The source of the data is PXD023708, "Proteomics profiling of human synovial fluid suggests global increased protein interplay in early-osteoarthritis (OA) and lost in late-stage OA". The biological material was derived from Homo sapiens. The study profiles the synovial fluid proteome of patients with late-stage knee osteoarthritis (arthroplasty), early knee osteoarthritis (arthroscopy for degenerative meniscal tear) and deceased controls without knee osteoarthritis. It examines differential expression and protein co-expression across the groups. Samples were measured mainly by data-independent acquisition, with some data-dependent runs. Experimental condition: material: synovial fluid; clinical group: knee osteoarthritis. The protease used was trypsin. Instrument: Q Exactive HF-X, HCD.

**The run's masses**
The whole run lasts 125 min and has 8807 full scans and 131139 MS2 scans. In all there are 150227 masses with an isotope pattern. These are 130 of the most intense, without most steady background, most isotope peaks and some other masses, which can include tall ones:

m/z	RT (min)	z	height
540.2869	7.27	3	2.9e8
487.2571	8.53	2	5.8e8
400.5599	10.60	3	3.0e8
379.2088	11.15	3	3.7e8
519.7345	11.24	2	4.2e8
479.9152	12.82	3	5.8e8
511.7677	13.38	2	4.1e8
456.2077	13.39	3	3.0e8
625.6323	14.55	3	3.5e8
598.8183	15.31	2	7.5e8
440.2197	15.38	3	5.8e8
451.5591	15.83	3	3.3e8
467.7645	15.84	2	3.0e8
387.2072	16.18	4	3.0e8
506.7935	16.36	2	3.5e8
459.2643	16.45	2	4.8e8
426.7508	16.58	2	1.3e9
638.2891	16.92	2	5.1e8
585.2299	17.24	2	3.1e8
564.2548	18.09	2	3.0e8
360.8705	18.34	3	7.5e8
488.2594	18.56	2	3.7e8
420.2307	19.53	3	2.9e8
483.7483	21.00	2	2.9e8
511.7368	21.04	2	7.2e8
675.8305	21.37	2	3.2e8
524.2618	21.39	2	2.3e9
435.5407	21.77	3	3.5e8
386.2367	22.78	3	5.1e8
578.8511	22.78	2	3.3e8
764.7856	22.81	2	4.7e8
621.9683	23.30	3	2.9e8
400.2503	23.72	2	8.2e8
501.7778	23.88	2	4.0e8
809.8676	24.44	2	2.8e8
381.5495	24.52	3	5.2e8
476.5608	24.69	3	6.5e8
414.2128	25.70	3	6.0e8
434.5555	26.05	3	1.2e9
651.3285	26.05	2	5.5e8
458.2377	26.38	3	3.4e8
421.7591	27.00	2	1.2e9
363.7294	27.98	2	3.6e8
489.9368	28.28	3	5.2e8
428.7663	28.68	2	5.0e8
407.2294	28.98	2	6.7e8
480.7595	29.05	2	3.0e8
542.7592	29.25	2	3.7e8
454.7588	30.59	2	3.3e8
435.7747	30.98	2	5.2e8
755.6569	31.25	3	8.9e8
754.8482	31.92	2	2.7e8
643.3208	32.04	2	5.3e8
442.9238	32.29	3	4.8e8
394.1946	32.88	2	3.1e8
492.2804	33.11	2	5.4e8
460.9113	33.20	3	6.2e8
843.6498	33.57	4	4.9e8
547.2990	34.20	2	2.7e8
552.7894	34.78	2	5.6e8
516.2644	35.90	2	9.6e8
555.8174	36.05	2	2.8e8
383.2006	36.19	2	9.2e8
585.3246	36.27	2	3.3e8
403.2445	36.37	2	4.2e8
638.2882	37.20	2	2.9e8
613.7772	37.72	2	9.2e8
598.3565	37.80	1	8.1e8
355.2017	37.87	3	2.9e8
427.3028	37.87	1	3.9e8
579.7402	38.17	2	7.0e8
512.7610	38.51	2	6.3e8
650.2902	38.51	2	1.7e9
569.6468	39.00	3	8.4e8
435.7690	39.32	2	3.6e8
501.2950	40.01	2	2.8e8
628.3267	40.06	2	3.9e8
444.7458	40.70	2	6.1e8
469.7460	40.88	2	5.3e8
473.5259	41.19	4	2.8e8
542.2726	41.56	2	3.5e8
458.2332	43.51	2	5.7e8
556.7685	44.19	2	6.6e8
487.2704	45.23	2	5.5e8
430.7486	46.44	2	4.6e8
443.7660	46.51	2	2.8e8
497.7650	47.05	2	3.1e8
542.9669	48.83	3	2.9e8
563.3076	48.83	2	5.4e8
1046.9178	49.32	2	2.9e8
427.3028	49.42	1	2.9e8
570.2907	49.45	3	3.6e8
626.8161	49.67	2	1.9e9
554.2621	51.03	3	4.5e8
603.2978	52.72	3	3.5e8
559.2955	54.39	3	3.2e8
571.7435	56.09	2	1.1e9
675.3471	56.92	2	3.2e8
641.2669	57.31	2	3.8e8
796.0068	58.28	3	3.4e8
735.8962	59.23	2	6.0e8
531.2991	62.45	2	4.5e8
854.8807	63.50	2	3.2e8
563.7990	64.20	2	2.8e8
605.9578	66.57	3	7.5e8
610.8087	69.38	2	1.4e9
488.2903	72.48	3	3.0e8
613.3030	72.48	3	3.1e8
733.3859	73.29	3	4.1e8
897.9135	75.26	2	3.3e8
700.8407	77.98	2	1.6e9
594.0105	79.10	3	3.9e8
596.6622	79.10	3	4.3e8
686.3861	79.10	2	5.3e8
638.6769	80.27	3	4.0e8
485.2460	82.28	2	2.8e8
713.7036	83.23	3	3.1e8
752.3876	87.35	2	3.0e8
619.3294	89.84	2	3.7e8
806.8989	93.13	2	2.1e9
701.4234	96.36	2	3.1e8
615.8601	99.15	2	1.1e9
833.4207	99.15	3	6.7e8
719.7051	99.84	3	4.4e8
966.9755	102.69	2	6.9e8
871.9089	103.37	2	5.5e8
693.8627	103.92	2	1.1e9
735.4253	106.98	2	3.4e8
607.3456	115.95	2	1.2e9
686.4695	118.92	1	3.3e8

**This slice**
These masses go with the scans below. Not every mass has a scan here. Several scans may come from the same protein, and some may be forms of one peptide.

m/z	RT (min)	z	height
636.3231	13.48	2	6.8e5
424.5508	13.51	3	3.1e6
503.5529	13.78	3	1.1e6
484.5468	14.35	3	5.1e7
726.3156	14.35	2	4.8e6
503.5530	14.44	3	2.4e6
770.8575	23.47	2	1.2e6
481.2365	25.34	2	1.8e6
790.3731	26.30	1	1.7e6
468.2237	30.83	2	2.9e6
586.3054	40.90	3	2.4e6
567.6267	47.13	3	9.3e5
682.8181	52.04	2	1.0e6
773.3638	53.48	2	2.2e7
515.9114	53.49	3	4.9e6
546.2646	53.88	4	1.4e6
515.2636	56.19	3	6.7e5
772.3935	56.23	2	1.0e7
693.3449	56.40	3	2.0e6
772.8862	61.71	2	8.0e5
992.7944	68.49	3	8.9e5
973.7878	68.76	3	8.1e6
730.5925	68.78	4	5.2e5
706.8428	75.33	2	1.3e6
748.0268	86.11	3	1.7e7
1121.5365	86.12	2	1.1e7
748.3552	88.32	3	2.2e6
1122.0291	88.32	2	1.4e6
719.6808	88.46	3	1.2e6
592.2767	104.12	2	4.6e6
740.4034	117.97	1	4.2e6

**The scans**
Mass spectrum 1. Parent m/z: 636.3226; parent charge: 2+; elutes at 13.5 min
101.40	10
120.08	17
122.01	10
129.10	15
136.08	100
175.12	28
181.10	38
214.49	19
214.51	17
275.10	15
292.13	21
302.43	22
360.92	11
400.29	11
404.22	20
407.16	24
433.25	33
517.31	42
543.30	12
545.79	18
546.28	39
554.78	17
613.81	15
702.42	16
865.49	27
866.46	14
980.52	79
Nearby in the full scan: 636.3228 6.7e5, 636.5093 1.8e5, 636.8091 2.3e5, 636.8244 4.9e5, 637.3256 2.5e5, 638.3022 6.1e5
Possible peptides:
* YQDYK(cam)ITQR | fairly confident
Source protein: Plasma kallikrein (KLKB1, P03952)
Fragment matches: 175.12 = y(1); 404.22 = y(3); 517.31 = y(4); 702.42 = y(5); 865.49 = y(6); 433.25 = y(6)^2+; 980.52 = y(7); 554.78 = y(8)^2+; 292.13 = b(2); 407.16 = b(3); 545.79 = y(8)-H2O^2+; 546.28 = y(8)-NH3^2+; 275.10 = b(2)-NH3; 136.08 = Imm-Y

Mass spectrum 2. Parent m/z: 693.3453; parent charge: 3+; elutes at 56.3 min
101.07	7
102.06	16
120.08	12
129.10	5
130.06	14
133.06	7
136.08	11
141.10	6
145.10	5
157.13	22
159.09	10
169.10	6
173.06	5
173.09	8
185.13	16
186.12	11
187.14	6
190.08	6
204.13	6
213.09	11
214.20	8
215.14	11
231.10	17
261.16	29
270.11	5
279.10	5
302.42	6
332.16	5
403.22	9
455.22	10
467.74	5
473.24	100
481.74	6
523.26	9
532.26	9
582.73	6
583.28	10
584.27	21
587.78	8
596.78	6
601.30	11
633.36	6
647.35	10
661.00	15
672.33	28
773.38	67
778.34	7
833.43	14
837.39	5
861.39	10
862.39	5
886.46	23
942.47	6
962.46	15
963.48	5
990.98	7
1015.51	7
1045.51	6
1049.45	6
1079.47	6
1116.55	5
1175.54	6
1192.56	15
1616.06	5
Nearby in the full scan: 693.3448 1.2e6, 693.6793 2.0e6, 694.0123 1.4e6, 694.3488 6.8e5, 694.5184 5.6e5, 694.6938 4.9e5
Possible peptides:
* IAYK(cam)NWETEITAQPDGGK | leaning
Source protein: Tetranectin (CLEC3B, P05452), if the peptide is right
Fragment matches: 204.13 = y(2); 261.16 = y(3); 473.24 = y(5); 601.30 = y(6); 672.33 = y(7); 773.38 = y(8); 886.46 = y(9); 1015.51 = y(10); 1116.55 = y(11); 185.13 = b(2); 647.35 = b(5); 833.43 = b(6); 962.46 = b(7); 481.74 = b(7)^2+; 532.26 = b(8)^2+; 1192.56 = b(9); 596.78 = b(9)^2+; 129.10 = y(1)-H2O; 186.12 = y(2)-H2O; 455.22 = y(5)-H2O; 583.28 = y(6)-H2O; 584.27 = y(6)-NH3; 1045.51 = b(8)-H2O; 523.26 = b(8)-H2O^2+; 1175.54 = b(9)-NH3; 587.78 = b(9)-H2O^2+; 157.13 = a(2); 145.10 = int TA-CO; 173.06 = int DG; 173.09 = int TA; 187.14 = int IT-CO; 213.09 = int PD; 215.14 = int IT; 231.10 = int ET; 270.11 = int PDG; 101.07 = Imm-Q; 102.06 = Imm-E; 136.08 = Imm-Y; 159.09 = Imm-W

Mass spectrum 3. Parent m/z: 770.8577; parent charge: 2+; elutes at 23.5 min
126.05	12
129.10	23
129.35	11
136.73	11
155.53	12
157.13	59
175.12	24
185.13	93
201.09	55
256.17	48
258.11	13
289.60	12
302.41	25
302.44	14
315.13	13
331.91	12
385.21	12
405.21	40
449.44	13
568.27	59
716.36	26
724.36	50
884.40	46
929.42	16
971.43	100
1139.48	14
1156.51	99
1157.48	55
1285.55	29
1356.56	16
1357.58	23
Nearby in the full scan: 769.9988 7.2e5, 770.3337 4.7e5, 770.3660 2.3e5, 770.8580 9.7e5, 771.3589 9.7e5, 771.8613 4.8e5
Possible peptides:
* ALAEGQSC(cam)GVYTER | confident
Source protein: Insulin-like growth factor-binding protein 5 (IGFBP5, P24593)
Fragment matches: 175.12 = y(1); 405.21 = y(3); 568.27 = y(4); 724.36 = y(6); 884.40 = y(7); 971.43 = y(8); 1156.51 = y(10); 1285.55 = y(11); 185.13 = b(2); 256.17 = b(3); 385.21 = b(4); 1139.48 = y(10)-NH3; 157.13 = a(2); 201.09 = int AE; 258.11 = int AEG; 315.13 = int EGQ

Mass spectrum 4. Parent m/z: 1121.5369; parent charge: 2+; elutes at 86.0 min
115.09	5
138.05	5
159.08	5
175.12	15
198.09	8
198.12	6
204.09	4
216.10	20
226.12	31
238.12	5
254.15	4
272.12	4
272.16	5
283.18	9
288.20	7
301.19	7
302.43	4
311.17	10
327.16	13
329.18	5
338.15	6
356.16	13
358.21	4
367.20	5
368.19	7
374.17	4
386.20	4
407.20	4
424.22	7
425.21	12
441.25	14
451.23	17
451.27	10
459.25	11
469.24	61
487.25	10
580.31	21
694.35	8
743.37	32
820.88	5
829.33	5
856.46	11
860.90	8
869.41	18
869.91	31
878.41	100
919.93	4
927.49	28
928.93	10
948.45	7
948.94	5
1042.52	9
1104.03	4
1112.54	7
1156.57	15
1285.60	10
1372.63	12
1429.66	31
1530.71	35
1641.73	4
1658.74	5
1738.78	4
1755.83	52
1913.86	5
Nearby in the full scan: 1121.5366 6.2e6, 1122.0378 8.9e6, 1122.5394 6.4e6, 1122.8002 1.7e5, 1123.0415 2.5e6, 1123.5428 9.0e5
Possible peptides:
* GGTLGTPQTGSENDALYEYLR | confident
Source protein: Tetranectin (CLEC3B, P05452)
Fragment matches: 175.12 = y(1); 288.20 = y(2); 451.27 = y(3); 580.31 = y(4); 743.37 = y(5); 856.46 = y(6); 927.49 = y(7); 1042.52 = y(8); 1156.57 = y(9); 1285.60 = y(10); 1372.63 = y(11); 1429.66 = y(12); 1530.71 = y(13); 1755.83 = y(15); 878.41 = y(15)^2+; 928.93 = y(16)^2+; 216.10 = b(3); 329.18 = b(4); 386.20 = b(5); 487.25 = b(6); 1641.73 = y(14)-NH3; 820.88 = y(14)-H2O^2+; 1738.78 = y(15)-NH3; 869.41 = y(15)-H2O^2+; 869.91 = y(15)-NH3^2+; 919.93 = y(16)-H2O^2+; 948.45 = y(17)-H2O^2+; 948.94 = y(17)-NH3^2+; 198.09 = b(3)-H2O; 311.17 = b(4)-H2O; 368.19 = b(5)-H2O; 469.24 = b(6)-H2O; 694.35 = b(8)-H2O; 301.19 = a(4); 358.21 = a(5); 459.25 = a(6); 1112.54 = precursor-H2O^2+; 159.08 = int GT; 198.12 = int PQ-CO; 226.12 = int PQ; 254.15 = int GTL-H2O; 272.16 = int GTL; 327.16 = int TPQ; 374.17 = int QTGS

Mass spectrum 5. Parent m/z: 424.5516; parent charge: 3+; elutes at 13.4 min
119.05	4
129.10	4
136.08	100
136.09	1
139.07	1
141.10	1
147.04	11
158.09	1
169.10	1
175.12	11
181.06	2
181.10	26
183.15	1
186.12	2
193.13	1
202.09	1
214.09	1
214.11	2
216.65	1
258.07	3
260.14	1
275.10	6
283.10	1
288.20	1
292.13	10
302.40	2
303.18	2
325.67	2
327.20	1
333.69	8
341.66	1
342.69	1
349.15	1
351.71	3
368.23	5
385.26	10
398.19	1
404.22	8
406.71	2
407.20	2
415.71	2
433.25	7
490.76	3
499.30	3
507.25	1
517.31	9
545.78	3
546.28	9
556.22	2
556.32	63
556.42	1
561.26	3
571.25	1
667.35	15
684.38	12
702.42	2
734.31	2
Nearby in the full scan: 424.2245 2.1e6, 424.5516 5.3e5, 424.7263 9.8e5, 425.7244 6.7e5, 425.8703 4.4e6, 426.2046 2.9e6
The same neutral mass as scan 1, at another charge and at about the same time. The peaks in common include that scan's b(2), y(1), y(3), y(4), y(5) and y(6)^2+.
Possible peptides:
* YQDYK(cam)ITQR | fairly confident
Source protein: Plasma kallikrein (KLKB1, P03952)
Fragment matches: 175.12 = y(1); 303.18 = y(2); 404.22 = y(3); 517.31 = y(4); 702.42 = y(5); 351.71 = y(5)^2+; 433.25 = y(6)^2+; 490.76 = y(7)^2+; 292.13 = b(2); 158.09 = y(1)-NH3; 499.30 = y(4)-H2O; 545.78 = y(8)-H2O^2+; 546.28 = y(8)-NH3^2+; 275.10 = b(2)-NH3; 136.08 = Imm-Y

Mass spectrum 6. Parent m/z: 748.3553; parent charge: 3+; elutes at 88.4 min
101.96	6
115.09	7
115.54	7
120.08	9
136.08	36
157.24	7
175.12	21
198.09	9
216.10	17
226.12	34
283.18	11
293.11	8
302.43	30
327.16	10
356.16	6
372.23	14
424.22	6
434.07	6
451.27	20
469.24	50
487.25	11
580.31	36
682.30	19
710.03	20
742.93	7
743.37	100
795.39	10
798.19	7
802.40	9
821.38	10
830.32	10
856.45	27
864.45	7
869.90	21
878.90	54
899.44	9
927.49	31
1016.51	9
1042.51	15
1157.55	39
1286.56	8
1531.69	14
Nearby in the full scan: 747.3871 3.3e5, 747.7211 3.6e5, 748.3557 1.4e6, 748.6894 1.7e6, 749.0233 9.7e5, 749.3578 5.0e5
Relative to scan 4, the neutral mass is about 0.98 Da heavier. Recurring here: that scan's b(6), y(1), y(3), y(4), y(5), y(6), y(7) and y(8). Moved by the same mass, divided by the ion's charge: that scan's y(9) to 1157.55, y(13) to 1531.69, y(15)^2+ to 878.90.
Possible peptides:
* GGTLGTPQTGSEN(deam)DALYEYLR | confident
Source protein: Tetranectin (CLEC3B, P05452)
Fragment matches: 175.12 = y(1); 451.27 = y(3); 580.31 = y(4); 743.37 = y(5); 856.45 = y(6); 927.49 = y(7); 1042.51 = y(8); 1157.55 = y(9); 1531.69 = y(13); 878.90 = y(15)^2+; 216.10 = b(3); 487.25 = b(6); 821.38 = y(14)-H2O^2+; 869.90 = y(15)-H2O^2+; 198.09 = b(3)-H2O; 469.24 = b(6)-H2O; 795.39 = b(9)-H2O; 226.12 = int PQ; 293.11 = int YE; 327.16 = int TPQ; 136.08 = Imm-Y

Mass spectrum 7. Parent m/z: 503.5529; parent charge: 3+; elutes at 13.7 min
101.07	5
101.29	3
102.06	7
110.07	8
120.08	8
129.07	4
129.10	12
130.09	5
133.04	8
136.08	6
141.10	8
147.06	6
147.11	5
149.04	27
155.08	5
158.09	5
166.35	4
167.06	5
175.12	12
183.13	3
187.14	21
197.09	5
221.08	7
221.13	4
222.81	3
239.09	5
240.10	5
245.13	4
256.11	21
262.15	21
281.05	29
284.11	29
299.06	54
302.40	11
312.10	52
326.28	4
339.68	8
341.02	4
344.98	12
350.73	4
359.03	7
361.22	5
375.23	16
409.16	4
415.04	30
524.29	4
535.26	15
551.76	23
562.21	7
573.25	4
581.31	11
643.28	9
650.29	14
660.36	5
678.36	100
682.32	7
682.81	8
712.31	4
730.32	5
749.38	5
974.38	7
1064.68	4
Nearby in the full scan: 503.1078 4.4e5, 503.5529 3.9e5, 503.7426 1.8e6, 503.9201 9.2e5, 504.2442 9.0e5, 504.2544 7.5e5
Possible peptides:
* TFH(cam)EASEDC(cam)ISR | tentative
* TFHE(cam)ASEDC(cam)ISR | doubtful
* (cam)-TFHEASEDC(cam)ISR | doubtful
The fragments leave the site open.
Source protein: Tetranectin (CLEC3B, P05452), if the peptide is right
Fragment matches, assuming the first: 175.12 = y(1); 262.15 = y(2); 375.23 = y(3); 535.26 = y(4); 650.29 = y(5); 643.28 = b(5); 730.32 = b(6); 974.38 = b(8); 158.09 = y(1)-NH3; 245.13 = y(2)-NH3; 712.31 = b(6)-H2O; 221.13 = a(2); 102.06 = Imm-E; 110.07 = Imm-H; 120.08 = Imm-F; 133.04 = Imm-C(cam)

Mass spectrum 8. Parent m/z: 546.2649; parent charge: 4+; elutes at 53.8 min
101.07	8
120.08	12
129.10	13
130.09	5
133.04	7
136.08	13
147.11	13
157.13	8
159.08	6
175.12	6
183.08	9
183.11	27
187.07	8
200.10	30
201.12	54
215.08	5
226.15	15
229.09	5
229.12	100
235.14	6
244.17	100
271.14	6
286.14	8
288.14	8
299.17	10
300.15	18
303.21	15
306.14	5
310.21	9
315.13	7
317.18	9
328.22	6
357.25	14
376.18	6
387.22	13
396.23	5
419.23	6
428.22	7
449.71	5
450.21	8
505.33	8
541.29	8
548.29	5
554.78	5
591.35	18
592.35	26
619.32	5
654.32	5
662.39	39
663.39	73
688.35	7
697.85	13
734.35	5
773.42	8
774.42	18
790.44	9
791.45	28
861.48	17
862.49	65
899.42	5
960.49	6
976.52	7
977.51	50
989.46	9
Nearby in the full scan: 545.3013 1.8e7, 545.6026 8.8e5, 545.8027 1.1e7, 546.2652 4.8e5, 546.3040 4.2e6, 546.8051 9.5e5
Possible peptides:
* TENC(cam)AVLSGAANGK(cm)WFDKR | doubtful
Source protein: Tetranectin (CLEC3B, P05452), if the peptide is right
Fragment matches: 175.12 = y(1); 303.21 = y(2); 554.78 = y(8)^2+; 654.32 = y(11)^2+; 697.85 = y(12)^2+; 120.08 = Imm-F; 133.04 = Imm-C(cam)

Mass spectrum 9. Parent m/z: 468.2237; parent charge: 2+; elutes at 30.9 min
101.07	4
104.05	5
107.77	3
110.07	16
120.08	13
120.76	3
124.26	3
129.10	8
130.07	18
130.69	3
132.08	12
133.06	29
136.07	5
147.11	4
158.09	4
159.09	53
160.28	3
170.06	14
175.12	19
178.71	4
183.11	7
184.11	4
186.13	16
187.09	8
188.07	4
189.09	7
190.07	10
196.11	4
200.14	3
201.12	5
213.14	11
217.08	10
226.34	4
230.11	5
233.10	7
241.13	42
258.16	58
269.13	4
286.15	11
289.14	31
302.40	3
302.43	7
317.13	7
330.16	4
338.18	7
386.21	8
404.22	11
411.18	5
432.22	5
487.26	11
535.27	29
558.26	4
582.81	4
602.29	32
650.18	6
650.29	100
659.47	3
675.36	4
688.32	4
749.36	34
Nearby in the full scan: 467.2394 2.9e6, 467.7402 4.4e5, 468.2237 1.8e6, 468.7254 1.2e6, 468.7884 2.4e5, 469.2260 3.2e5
Possible peptides:
* WVDMTGAR | confident
Source protein: Tetranectin (CLEC3B, P05452)
Fragment matches: 175.12 = y(1); 404.22 = y(4); 535.27 = y(5); 650.29 = y(6); 749.36 = y(7); 286.15 = b(2); 158.09 = y(1)-NH3; 386.21 = y(4)-H2O; 317.13 = y(6)-NH3^2+; 258.16 = a(2); 230.11 = int TGA; 233.10 = int MT; 104.05 = Imm-M; 159.09 = Imm-W

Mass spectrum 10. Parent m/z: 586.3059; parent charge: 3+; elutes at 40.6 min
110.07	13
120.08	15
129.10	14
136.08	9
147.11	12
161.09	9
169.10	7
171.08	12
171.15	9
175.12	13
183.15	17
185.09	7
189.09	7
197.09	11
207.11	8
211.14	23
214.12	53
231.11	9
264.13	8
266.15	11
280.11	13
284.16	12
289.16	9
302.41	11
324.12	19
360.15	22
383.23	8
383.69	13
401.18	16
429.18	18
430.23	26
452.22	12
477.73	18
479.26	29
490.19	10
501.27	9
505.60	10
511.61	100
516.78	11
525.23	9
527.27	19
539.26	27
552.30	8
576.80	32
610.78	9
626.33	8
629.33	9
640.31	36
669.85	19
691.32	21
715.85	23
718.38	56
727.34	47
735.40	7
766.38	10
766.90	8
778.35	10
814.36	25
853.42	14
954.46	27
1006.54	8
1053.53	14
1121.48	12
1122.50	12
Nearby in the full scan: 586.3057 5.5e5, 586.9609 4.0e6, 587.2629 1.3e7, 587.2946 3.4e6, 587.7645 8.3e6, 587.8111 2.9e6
Possible peptides:
* VNIPLVTNEEC(cam)QK(cam)R | doubtful
Source protein: Plasma kallikrein (KLKB1, P03952), if the peptide is right
Fragment matches: 175.12 = y(1); 1121.48 = y(8); 610.78 = y(9)^2+; 715.85 = y(11)^2+; 214.12 = b(2); 197.09 = b(2)-NH3

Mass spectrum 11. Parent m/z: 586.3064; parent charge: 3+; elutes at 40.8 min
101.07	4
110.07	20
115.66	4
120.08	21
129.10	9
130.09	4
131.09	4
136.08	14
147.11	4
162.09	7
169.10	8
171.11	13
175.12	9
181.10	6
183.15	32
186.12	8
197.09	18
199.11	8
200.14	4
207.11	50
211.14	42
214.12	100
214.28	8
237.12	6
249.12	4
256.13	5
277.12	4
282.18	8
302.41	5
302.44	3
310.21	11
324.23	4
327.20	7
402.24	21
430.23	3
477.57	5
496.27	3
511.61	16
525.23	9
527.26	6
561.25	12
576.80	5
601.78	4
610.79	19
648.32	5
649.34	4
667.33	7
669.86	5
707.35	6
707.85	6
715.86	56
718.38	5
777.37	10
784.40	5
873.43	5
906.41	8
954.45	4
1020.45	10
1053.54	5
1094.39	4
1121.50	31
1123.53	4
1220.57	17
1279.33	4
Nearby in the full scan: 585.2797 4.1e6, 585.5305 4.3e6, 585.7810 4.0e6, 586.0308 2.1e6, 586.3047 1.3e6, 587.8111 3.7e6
Possible peptides:
* VNIPLVTNEEC(cam)QK(cam)R | leaning
Source protein: Plasma kallikrein (KLKB1, P03952), if the peptide is right
Fragment matches: 175.12 = y(1); 648.32 = y(4); 777.37 = y(5); 906.41 = y(6); 1020.45 = y(7); 1121.50 = y(8); 561.25 = y(8)^2+; 1220.57 = y(9); 610.79 = y(9)^2+; 667.33 = y(10)^2+; 715.86 = y(11)^2+; 477.57 = y(11)^3+; 214.12 = b(2); 327.20 = b(3); 601.78 = y(9)-H2O^2+; 707.35 = y(11)-NH3^2+; 197.09 = b(2)-NH3; 186.12 = a(2); 183.15 = int IP-CO; 211.14 = int IP; 310.21 = int PLV; 324.23 = int IPL; 101.07 = Imm-Q; 707.85 = y(11)-NH3^2+ iso1

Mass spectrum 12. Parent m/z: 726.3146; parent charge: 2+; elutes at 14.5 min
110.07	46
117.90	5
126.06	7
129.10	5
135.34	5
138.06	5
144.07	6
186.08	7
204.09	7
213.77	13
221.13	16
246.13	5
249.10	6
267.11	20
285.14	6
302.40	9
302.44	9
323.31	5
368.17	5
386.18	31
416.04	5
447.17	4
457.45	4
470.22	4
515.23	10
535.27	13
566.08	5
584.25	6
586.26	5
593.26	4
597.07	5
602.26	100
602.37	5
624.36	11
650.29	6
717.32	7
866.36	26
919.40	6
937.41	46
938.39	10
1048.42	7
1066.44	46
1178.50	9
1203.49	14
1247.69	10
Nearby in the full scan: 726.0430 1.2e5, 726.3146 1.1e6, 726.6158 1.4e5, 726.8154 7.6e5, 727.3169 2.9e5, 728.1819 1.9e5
Possible peptides:
* TFHEASEDC(cam)ISR | confident
Source protein: Tetranectin (CLEC3B, P05452)
Fragment matches: 535.27 = y(4); 650.29 = y(5); 866.36 = y(7); 937.41 = y(8); 1066.44 = y(9); 1203.49 = y(10); 602.26 = y(10)^2+; 386.18 = b(3); 515.23 = b(4); 586.26 = b(5); 1048.42 = y(9)-H2O; 593.26 = y(10)-H2O^2+; 368.17 = b(3)-H2O; 221.13 = a(2); 249.10 = int HE-H2O; 267.11 = int HE; 110.07 = Imm-H

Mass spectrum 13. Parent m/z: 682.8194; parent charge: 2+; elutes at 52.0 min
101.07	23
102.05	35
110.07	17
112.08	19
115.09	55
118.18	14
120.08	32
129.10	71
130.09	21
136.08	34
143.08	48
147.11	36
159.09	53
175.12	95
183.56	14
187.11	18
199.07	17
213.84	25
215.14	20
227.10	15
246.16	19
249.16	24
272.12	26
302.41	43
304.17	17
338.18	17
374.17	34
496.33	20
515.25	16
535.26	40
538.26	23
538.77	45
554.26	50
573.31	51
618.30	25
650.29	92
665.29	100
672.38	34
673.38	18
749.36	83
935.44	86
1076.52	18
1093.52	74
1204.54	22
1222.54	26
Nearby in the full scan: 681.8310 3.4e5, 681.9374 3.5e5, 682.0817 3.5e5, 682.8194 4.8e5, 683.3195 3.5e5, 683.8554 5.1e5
Against scan 9, this peptide measures about 429.19 Da heavier. Shared peaks include scan 9's y(1), y(5), y(6) and y(7).
Possible peptides:
* AAEGTWVDMTGAR | confident
Source protein: Tetranectin (CLEC3B, P05452)
Fragment matches: 175.12 = y(1); 246.16 = y(2); 535.26 = y(5); 650.29 = y(6); 749.36 = y(7); 935.44 = y(8); 1093.52 = y(10); 1222.54 = y(11); 143.08 = b(2); 272.12 = b(3); 538.26 = y(10)-H2O^2+; 1204.54 = y(11)-H2O; 115.09 = a(2); 102.05 = Imm-E; 159.09 = Imm-W

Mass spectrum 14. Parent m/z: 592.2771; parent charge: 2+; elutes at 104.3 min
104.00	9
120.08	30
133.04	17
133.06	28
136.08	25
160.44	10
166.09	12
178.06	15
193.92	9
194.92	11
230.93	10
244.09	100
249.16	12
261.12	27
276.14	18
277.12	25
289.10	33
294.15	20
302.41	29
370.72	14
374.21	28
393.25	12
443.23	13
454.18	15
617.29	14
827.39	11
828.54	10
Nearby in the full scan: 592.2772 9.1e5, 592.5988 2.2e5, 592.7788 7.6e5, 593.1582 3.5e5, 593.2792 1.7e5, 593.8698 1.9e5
Possible peptides:
* DQLPYIC(cam)QF | confident
Source protein: Tetranectin (CLEC3B, P05452)
Fragment matches: 166.09 = y(1); 294.15 = y(2); 454.18 = y(3); 827.39 = y(6); 244.09 = b(2); 617.29 = b(5); 276.14 = y(2)-H2O; 277.12 = y(2)-NH3; 261.12 = int PY; 289.10 = int C(cam)Q; 374.21 = int LPY; 120.08 = Imm-F; 133.04 = Imm-C(cam); 136.08 = Imm-Y

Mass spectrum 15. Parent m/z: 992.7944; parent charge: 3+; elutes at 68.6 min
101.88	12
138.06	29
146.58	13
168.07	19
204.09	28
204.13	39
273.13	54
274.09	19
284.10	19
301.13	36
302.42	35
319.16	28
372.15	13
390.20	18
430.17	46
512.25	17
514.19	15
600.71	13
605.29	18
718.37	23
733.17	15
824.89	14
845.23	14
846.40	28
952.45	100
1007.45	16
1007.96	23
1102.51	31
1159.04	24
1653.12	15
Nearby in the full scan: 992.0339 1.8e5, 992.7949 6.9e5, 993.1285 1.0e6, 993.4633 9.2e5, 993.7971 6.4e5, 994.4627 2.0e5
Possible peptides:
* NWETEITAQPDGGK(cm)TENC(cam)AVLSGAANGK | doubtful
Source protein: Tetranectin (CLEC3B, P05452), if the peptide is right
Fragment matches: 204.13 = y(2); 846.40 = y(17)^2+; 952.45 = y(19)^2+; 1102.51 = y(22)^2+; 301.13 = b(2); 430.17 = b(3); 1007.96 = y(20)-NH3^2+; 284.10 = b(2)-NH3; 514.19 = b(4)-NH3; 273.13 = a(2)

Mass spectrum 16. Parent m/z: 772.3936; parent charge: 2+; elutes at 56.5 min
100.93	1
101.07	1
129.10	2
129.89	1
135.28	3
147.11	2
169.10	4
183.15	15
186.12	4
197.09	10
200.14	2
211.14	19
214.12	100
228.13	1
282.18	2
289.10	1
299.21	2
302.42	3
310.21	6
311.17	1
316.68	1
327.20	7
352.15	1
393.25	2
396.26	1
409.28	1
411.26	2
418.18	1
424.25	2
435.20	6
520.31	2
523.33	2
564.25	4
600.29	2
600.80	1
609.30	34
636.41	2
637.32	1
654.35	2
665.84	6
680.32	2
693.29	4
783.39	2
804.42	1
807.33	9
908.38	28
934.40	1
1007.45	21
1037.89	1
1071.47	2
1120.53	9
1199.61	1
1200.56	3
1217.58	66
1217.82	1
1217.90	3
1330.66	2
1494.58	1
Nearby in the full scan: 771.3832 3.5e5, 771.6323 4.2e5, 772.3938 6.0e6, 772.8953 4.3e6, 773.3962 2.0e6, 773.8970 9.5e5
Possible peptides:
* VNIPLVTNEEC(cam)QK | confident
Source protein: Plasma kallikrein (KLKB1, P03952)
Fragment matches: 147.11 = y(1); 435.20 = y(3); 564.25 = y(4); 693.29 = y(5); 807.33 = y(6); 908.38 = y(7); 1007.45 = y(8); 1120.53 = y(9); 1217.58 = y(10); 609.30 = y(10)^2+; 1330.66 = y(11); 665.84 = y(11)^2+; 214.12 = b(2); 327.20 = b(3); 424.25 = b(4); 636.41 = b(6); 129.10 = y(1)-H2O; 418.18 = y(3)-NH3; 1200.56 = y(10)-NH3; 600.29 = y(10)-H2O^2+; 197.09 = b(2)-NH3; 520.31 = b(5)-NH3; 186.12 = a(2); 299.21 = a(3); 396.26 = a(4); 183.15 = int IP-CO; 200.14 = int NI-CO; 211.14 = int IP; 228.13 = int NI; 289.10 = int C(cam)Q; 310.21 = int PLV; 411.26 = int PLVT; 654.35 = int PLVTNE; 101.07 = Imm-Q

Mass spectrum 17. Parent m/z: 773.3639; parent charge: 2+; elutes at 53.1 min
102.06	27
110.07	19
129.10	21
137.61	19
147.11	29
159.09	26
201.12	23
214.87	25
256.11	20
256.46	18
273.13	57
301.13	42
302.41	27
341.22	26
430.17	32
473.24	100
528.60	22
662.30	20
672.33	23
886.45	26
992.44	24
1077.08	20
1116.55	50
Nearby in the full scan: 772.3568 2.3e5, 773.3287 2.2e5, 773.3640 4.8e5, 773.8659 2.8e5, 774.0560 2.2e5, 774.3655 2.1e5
Possible peptides:
* NWETEITAQPDGGK | fairly confident
Source protein: Tetranectin (CLEC3B, P05452)
Fragment matches: 147.11 = y(1); 473.24 = y(5); 672.33 = y(7); 886.45 = y(9); 1116.55 = y(11); 301.13 = b(2); 430.17 = b(3); 129.10 = y(1)-H2O; 273.13 = a(2); 102.06 = Imm-E; 159.09 = Imm-W

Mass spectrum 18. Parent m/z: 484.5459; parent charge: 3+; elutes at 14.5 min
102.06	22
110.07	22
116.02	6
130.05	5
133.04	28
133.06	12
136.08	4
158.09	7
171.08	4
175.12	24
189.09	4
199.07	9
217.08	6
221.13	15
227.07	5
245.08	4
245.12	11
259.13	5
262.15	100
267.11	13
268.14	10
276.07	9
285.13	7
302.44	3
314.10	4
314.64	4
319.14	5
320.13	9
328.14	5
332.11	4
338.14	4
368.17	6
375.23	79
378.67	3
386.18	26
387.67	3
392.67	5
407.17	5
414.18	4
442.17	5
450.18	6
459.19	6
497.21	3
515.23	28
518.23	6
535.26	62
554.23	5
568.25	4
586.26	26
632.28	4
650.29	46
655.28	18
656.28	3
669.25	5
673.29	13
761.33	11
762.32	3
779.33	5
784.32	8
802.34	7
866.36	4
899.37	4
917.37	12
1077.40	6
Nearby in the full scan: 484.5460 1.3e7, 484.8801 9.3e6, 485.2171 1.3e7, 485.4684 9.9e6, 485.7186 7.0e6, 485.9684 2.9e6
The same neutral mass as scan 12, in a different charge state and at about the same time. Shared peaks include scan 12's b(3), b(4), b(5), y(4) and y(5).
Possible peptides:
* TFHEASEDC(cam)ISR | confident
Source protein: Tetranectin (CLEC3B, P05452)
Fragment matches: 175.12 = y(1); 262.15 = y(2); 375.23 = y(3); 535.26 = y(4); 268.14 = y(4)^2+; 650.29 = y(5); 779.33 = y(6); 386.18 = b(3); 515.23 = b(4); 586.26 = b(5); 673.29 = b(6); 802.34 = b(7); 917.37 = b(8); 459.19 = b(8)^2+; 158.09 = y(1)-NH3; 245.12 = y(2)-NH3; 259.13 = y(4)-H2O^2+; 632.28 = y(5)-H2O; 761.33 = y(6)-H2O; 368.17 = b(3)-H2O; 497.21 = b(4)-H2O; 568.25 = b(5)-H2O; 655.28 = b(6)-H2O; 328.14 = b(6)-H2O^2+; 784.32 = b(7)-H2O; 392.67 = b(7)-H2O^2+; 450.18 = b(8)-H2O^2+; 221.13 = a(2); 189.09 = int SE-CO; 199.07 = int SE-H2O; 217.08 = int SE; 227.07 = int ED-H2O; 245.08 = int ED; 267.11 = int HE; 276.07 = int DC(cam); 285.13 = int FH; 314.10 = int SED-H2O; 320.13 = int HEA-H2O; 332.11 = int SED; 338.14 = int HEA; 414.18 = int FHE; 102.06 = Imm-E; 110.07 = Imm-H; 133.04 = Imm-C(cam)

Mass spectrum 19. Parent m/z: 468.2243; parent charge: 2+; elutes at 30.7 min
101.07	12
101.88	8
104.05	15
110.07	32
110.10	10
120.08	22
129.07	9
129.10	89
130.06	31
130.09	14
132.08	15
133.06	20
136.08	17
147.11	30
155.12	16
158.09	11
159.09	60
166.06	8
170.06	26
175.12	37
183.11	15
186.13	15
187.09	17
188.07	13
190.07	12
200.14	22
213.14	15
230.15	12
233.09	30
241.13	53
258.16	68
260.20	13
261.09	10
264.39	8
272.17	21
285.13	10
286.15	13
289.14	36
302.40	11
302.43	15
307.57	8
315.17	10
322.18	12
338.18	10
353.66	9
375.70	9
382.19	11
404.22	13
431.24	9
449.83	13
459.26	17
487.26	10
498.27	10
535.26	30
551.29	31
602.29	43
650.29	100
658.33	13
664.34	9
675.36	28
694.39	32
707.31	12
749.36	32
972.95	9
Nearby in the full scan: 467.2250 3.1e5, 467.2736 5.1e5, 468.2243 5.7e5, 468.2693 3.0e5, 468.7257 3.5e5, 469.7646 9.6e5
The same precursor as scan 9 and at about the same time. The peaks in common include that scan's b(2), y(1), y(4), y(5), y(6) and y(7).
Possible peptides:
* WVDMTGAR | confident
Source protein: Tetranectin (CLEC3B, P05452)
Fragment matches: 175.12 = y(1); 404.22 = y(4); 535.26 = y(5); 650.29 = y(6); 749.36 = y(7); 286.15 = b(2); 158.09 = y(1)-NH3; 258.16 = a(2); 104.05 = Imm-M; 159.09 = Imm-W

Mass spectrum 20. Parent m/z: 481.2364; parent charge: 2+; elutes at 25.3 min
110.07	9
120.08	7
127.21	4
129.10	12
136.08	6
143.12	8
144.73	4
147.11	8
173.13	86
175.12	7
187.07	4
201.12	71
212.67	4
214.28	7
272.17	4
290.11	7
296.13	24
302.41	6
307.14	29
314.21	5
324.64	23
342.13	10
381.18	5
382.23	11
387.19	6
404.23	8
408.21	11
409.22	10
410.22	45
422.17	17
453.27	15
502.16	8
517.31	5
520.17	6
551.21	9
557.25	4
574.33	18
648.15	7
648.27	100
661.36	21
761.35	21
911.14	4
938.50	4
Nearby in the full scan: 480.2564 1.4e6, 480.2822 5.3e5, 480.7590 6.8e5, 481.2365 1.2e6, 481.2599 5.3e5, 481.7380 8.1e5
Possible peptides:
* SLLPEDC(cam)K | confident
Source protein: Plasma kallikrein (KLKB1, P03952)
Fragment matches: 147.11 = y(1); 307.14 = y(2); 422.17 = y(3); 551.21 = y(4); 648.27 = y(5); 324.64 = y(5)^2+; 761.35 = y(6); 381.18 = y(6)^2+; 201.12 = b(2); 314.21 = b(3); 129.10 = y(1)-H2O; 290.11 = y(2)-NH3; 173.13 = a(2); 342.13 = int PED; 502.16 = int PEDC(cam)

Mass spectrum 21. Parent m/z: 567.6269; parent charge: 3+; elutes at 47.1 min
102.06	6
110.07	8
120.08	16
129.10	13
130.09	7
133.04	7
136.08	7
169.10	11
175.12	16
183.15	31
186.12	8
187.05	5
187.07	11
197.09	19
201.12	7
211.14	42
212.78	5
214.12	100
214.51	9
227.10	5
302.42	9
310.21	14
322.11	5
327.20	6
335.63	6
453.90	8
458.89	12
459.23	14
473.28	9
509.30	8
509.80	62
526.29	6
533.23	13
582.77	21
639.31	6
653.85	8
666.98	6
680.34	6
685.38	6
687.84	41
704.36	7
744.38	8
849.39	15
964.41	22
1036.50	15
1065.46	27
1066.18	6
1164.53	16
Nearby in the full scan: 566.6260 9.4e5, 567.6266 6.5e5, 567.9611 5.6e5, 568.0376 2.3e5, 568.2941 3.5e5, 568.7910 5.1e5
Against scan 16, the neutral mass is about 157.09 Da heavier. The peaks in common include that scan's b(2) and b(3). Moved by the same mass, divided by the ion's charge: scan 16's y(6) to 964.41 (y(7) here), y(7) to 1065.46 (y(8) here), y(8) to 1164.53 (y(9) here), y(10)^2+ to 687.84 (y(11)^2+ here), y(11)^2+ to 744.38 (y(12)^2+ here).
Possible peptides:
* VNIPLVTN(deam)EEC(cam)QKR | confident
Source protein: Plasma kallikrein (KLKB1, P03952)
Fragment matches: 175.12 = y(1); 849.39 = y(6); 964.41 = y(7); 1065.46 = y(8); 533.23 = y(8)^2+; 1164.53 = y(9); 582.77 = y(9)^2+; 639.31 = y(10)^2+; 687.84 = y(11)^2+; 458.89 = y(11)^3+; 744.38 = y(12)^2+; 214.12 = b(2); 327.20 = b(3); 197.09 = b(2)-NH3; 186.12 = a(2); 183.15 = int IP-CO; 201.12 = int VT; 211.14 = int IP; 310.21 = int PLV; 102.06 = Imm-E; 133.04 = Imm-C(cam); 459.23 = y(11)^3+ iso1

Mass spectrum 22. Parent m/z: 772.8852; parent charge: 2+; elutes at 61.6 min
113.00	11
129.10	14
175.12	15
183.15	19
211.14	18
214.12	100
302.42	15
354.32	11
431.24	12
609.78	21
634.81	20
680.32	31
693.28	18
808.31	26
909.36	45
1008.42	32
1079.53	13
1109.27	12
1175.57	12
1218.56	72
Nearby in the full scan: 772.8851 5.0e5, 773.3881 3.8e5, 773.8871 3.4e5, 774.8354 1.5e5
Against scan 16, this peptide measures about 0.98 Da heavier. The peaks in common include scan 16's b(2) and y(5). Shifted by that mass, divided by the ion's charge: that scan's y(6) to 808.31, y(7) to 909.36, y(8) to 1008.42, y(10) to 1218.56, y(10)^2+ to 609.78.
Possible peptides:
* VNIPLVTN(deam)EEC(cam)QK | confident
Source protein: Plasma kallikrein (KLKB1, P03952)
Fragment matches: 693.28 = y(5); 808.31 = y(6); 909.36 = y(7); 1008.42 = y(8); 1218.56 = y(10); 609.78 = y(10)^2+; 214.12 = b(2); 129.10 = y(1)-H2O; 183.15 = int IP-CO; 211.14 = int IP

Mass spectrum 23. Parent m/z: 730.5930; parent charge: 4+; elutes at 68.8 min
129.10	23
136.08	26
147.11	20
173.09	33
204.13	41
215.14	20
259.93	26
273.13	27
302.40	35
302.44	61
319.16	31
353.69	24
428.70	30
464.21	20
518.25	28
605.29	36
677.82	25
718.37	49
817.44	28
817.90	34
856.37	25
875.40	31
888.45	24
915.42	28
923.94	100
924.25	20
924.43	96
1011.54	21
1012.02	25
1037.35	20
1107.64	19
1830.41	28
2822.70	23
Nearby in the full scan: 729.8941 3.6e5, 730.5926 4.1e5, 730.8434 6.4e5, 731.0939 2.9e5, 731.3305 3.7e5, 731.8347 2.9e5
Possible peptides:
* NWETEITAQPDGGKTENC(cam)AVLSGAAN(deam)GK | fairly confident
Source protein: Tetranectin (CLEC3B, P05452)
Fragment matches: 147.11 = y(1); 204.13 = y(2); 319.16 = y(3); 518.25 = y(6); 605.29 = y(7); 718.37 = y(8); 817.44 = y(9); 817.90 = y(17)^2+; 875.40 = y(18)^2+; 923.94 = y(19)^2+; 129.10 = y(1)-H2O; 915.42 = y(19)-NH3^2+; 856.37 = b(7)-H2O; 273.13 = a(2); 173.09 = int TA; 215.14 = int IT

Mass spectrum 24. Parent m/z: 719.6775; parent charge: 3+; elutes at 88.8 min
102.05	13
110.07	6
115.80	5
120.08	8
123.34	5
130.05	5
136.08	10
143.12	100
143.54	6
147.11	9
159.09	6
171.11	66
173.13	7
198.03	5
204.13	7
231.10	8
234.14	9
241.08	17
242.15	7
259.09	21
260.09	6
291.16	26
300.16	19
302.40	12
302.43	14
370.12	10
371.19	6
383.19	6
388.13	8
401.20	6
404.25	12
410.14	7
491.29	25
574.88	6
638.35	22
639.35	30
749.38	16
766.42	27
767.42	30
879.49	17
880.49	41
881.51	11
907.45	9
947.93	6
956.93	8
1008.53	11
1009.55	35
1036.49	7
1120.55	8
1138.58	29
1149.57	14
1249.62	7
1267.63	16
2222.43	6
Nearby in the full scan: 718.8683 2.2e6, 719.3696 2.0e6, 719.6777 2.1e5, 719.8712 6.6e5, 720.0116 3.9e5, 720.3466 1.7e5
Possible peptides:
* VAEYMDWILEK(cam)TQSSDGK | doubtful
Source protein: Plasma kallikrein (KLKB1, P03952), if the peptide is right
Fragment matches: 147.11 = y(1); 204.13 = y(2); 907.45 = y(8); 1036.49 = y(9); 1149.57 = y(10); 171.11 = b(2); 300.16 = b(3); 143.12 = a(2); 410.14 = int YMD; 102.05 = Imm-E; 136.08 = Imm-Y; 159.09 = Imm-W

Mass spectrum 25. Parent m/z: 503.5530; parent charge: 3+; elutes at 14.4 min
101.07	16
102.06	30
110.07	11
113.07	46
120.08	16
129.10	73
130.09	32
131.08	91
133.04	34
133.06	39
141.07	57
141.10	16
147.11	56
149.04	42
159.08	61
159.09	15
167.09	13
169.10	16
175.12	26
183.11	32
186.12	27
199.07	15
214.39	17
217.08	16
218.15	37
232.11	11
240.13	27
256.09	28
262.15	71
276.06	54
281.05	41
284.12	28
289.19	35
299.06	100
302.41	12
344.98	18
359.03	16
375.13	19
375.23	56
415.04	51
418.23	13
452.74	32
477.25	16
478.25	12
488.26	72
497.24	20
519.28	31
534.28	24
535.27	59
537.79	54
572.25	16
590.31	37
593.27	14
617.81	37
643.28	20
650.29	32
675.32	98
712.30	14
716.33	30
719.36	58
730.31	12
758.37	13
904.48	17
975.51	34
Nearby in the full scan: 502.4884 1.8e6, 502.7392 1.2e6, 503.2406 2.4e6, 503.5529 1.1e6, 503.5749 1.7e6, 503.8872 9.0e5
Possible peptides:
* (cam)-TFHEASEDC(cam)ISR | tentative
* TFH(cam)EASEDC(cam)ISR | doubtful
* TFHE(cam)ASEDC(cam)ISR | doubtful
The fragments leave the site open.
Source protein: Tetranectin (CLEC3B, P05452)
Fragment matches, assuming the first: 175.12 = y(1); 262.15 = y(2); 375.23 = y(3); 535.27 = y(4); 650.29 = y(5); 159.08 = b(1); 572.25 = b(4); 643.28 = b(5); 730.31 = b(6); 712.30 = b(6)-H2O; 131.08 = a(1); 102.06 = Imm-E; 110.07 = Imm-H; 120.08 = Imm-F; 133.04 = Imm-C(cam)

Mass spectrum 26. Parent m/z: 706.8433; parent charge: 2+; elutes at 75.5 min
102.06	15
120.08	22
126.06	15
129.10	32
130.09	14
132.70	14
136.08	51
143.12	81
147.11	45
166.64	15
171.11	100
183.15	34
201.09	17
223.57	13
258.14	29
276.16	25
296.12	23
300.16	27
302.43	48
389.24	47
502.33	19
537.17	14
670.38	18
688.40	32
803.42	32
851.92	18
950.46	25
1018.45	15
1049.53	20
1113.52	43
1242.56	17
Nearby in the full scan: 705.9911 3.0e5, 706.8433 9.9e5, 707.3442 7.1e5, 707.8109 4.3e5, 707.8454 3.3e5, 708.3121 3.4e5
Possible peptides:
* VAEYM(ox)DWILEK | confident
Source protein: Plasma kallikrein (KLKB1, P03952)
Fragment matches: 147.11 = y(1); 276.16 = y(2); 389.24 = y(3); 502.33 = y(4); 688.40 = y(5); 803.42 = y(6); 950.46 = y(7); 1113.52 = y(8); 1242.56 = y(9); 171.11 = b(2); 300.16 = b(3); 129.10 = y(1)-H2O; 130.09 = y(1)-NH3; 258.14 = y(2)-H2O; 670.38 = y(5)-H2O; 1049.53 = y(8)-CH4SO; 143.12 = a(2); 201.09 = int AE; 102.06 = Imm-E; 136.08 = Imm-Y

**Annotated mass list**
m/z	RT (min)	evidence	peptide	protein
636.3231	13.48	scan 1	YQDYK(cam)ITQR	KLKB1
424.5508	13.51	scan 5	YQDYK(cam)ITQR	KLKB1
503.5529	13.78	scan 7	TFH(cam)EASEDC(cam)ISR (uncertain)	CLEC3B, if the peptide is right
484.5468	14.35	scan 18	TFHEASEDC(cam)ISR	CLEC3B
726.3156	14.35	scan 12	TFHEASEDC(cam)ISR	CLEC3B
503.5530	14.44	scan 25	(cam)-TFHEASEDC(cam)ISR (site uncertain)	CLEC3B
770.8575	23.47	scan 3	ALAEGQSC(cam)GVYTER	IGFBP5
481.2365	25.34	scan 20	SLLPEDC(cam)K	KLKB1
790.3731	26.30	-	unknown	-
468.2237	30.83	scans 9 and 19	WVDMTGAR	CLEC3B
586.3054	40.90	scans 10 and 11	VNIPLVTNEEC(cam)QK(cam)R (uncertain)	KLKB1, if the peptide is right
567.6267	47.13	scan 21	VNIPLVTN(deam)EEC(cam)QKR	KLKB1
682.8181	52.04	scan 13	AAEGTWVDMTGAR	CLEC3B
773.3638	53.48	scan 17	NWETEITAQPDGGK	CLEC3B
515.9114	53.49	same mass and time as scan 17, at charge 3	NWETEITAQPDGGK	CLEC3B
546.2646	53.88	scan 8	TENC(cam)AVLSGAANGK(cm)WFDKR (only a guess)	CLEC3B, if the peptide is right
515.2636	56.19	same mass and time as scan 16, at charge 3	VNIPLVTNEEC(cam)QK	KLKB1
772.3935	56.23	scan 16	VNIPLVTNEEC(cam)QK	KLKB1
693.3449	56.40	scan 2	IAYK(cam)NWETEITAQPDGGK (uncertain)	CLEC3B, if the peptide is right
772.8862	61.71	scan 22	VNIPLVTN(deam)EEC(cam)QK	KLKB1
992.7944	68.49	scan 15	NWETEITAQPDGGK(cm)TENC(cam)AVLSGAANGK (only a guess)	CLEC3B, if the peptide is right
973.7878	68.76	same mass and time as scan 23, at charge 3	NWETEITAQPDGGKTENC(cam)AVLSGAAN(deam)GK	CLEC3B
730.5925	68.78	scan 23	NWETEITAQPDGGKTENC(cam)AVLSGAAN(deam)GK	CLEC3B
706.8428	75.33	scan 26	VAEYM(ox)DWILEK	KLKB1
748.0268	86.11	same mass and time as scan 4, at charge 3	GGTLGTPQTGSENDALYEYLR	CLEC3B
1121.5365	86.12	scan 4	GGTLGTPQTGSENDALYEYLR	CLEC3B
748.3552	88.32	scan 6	GGTLGTPQTGSEN(deam)DALYEYLR	CLEC3B
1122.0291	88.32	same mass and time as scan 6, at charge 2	GGTLGTPQTGSEN(deam)DALYEYLR	CLEC3B
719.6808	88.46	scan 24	VAEYMDWILEK(cam)TQSSDGK (only a guess)	KLKB1, if the peptide is right
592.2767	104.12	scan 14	DQLPYIC(cam)QF	CLEC3B
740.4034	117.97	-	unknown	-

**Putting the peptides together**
- Scans 1, 5, 16, 20, 21, 22 and 26: 5 peptides of Plasma kallikrein (KLKB1, P03952). These scans cover residues 334-341, 538-560 and 614-624 of its 638 residues. Scans 10, 11 and 24 may belong here too.
- Scans 4, 6, 9, 12, 13, 14, 17, 18, 19, 23 and 25: 7 peptides of Tetranectin (CLEC3B, P05452). These scans cover residues 90-122, 139-151, 156-183 and 191-199 of its 202 residues. Scans 2, 7, 8 and 15 may belong here too.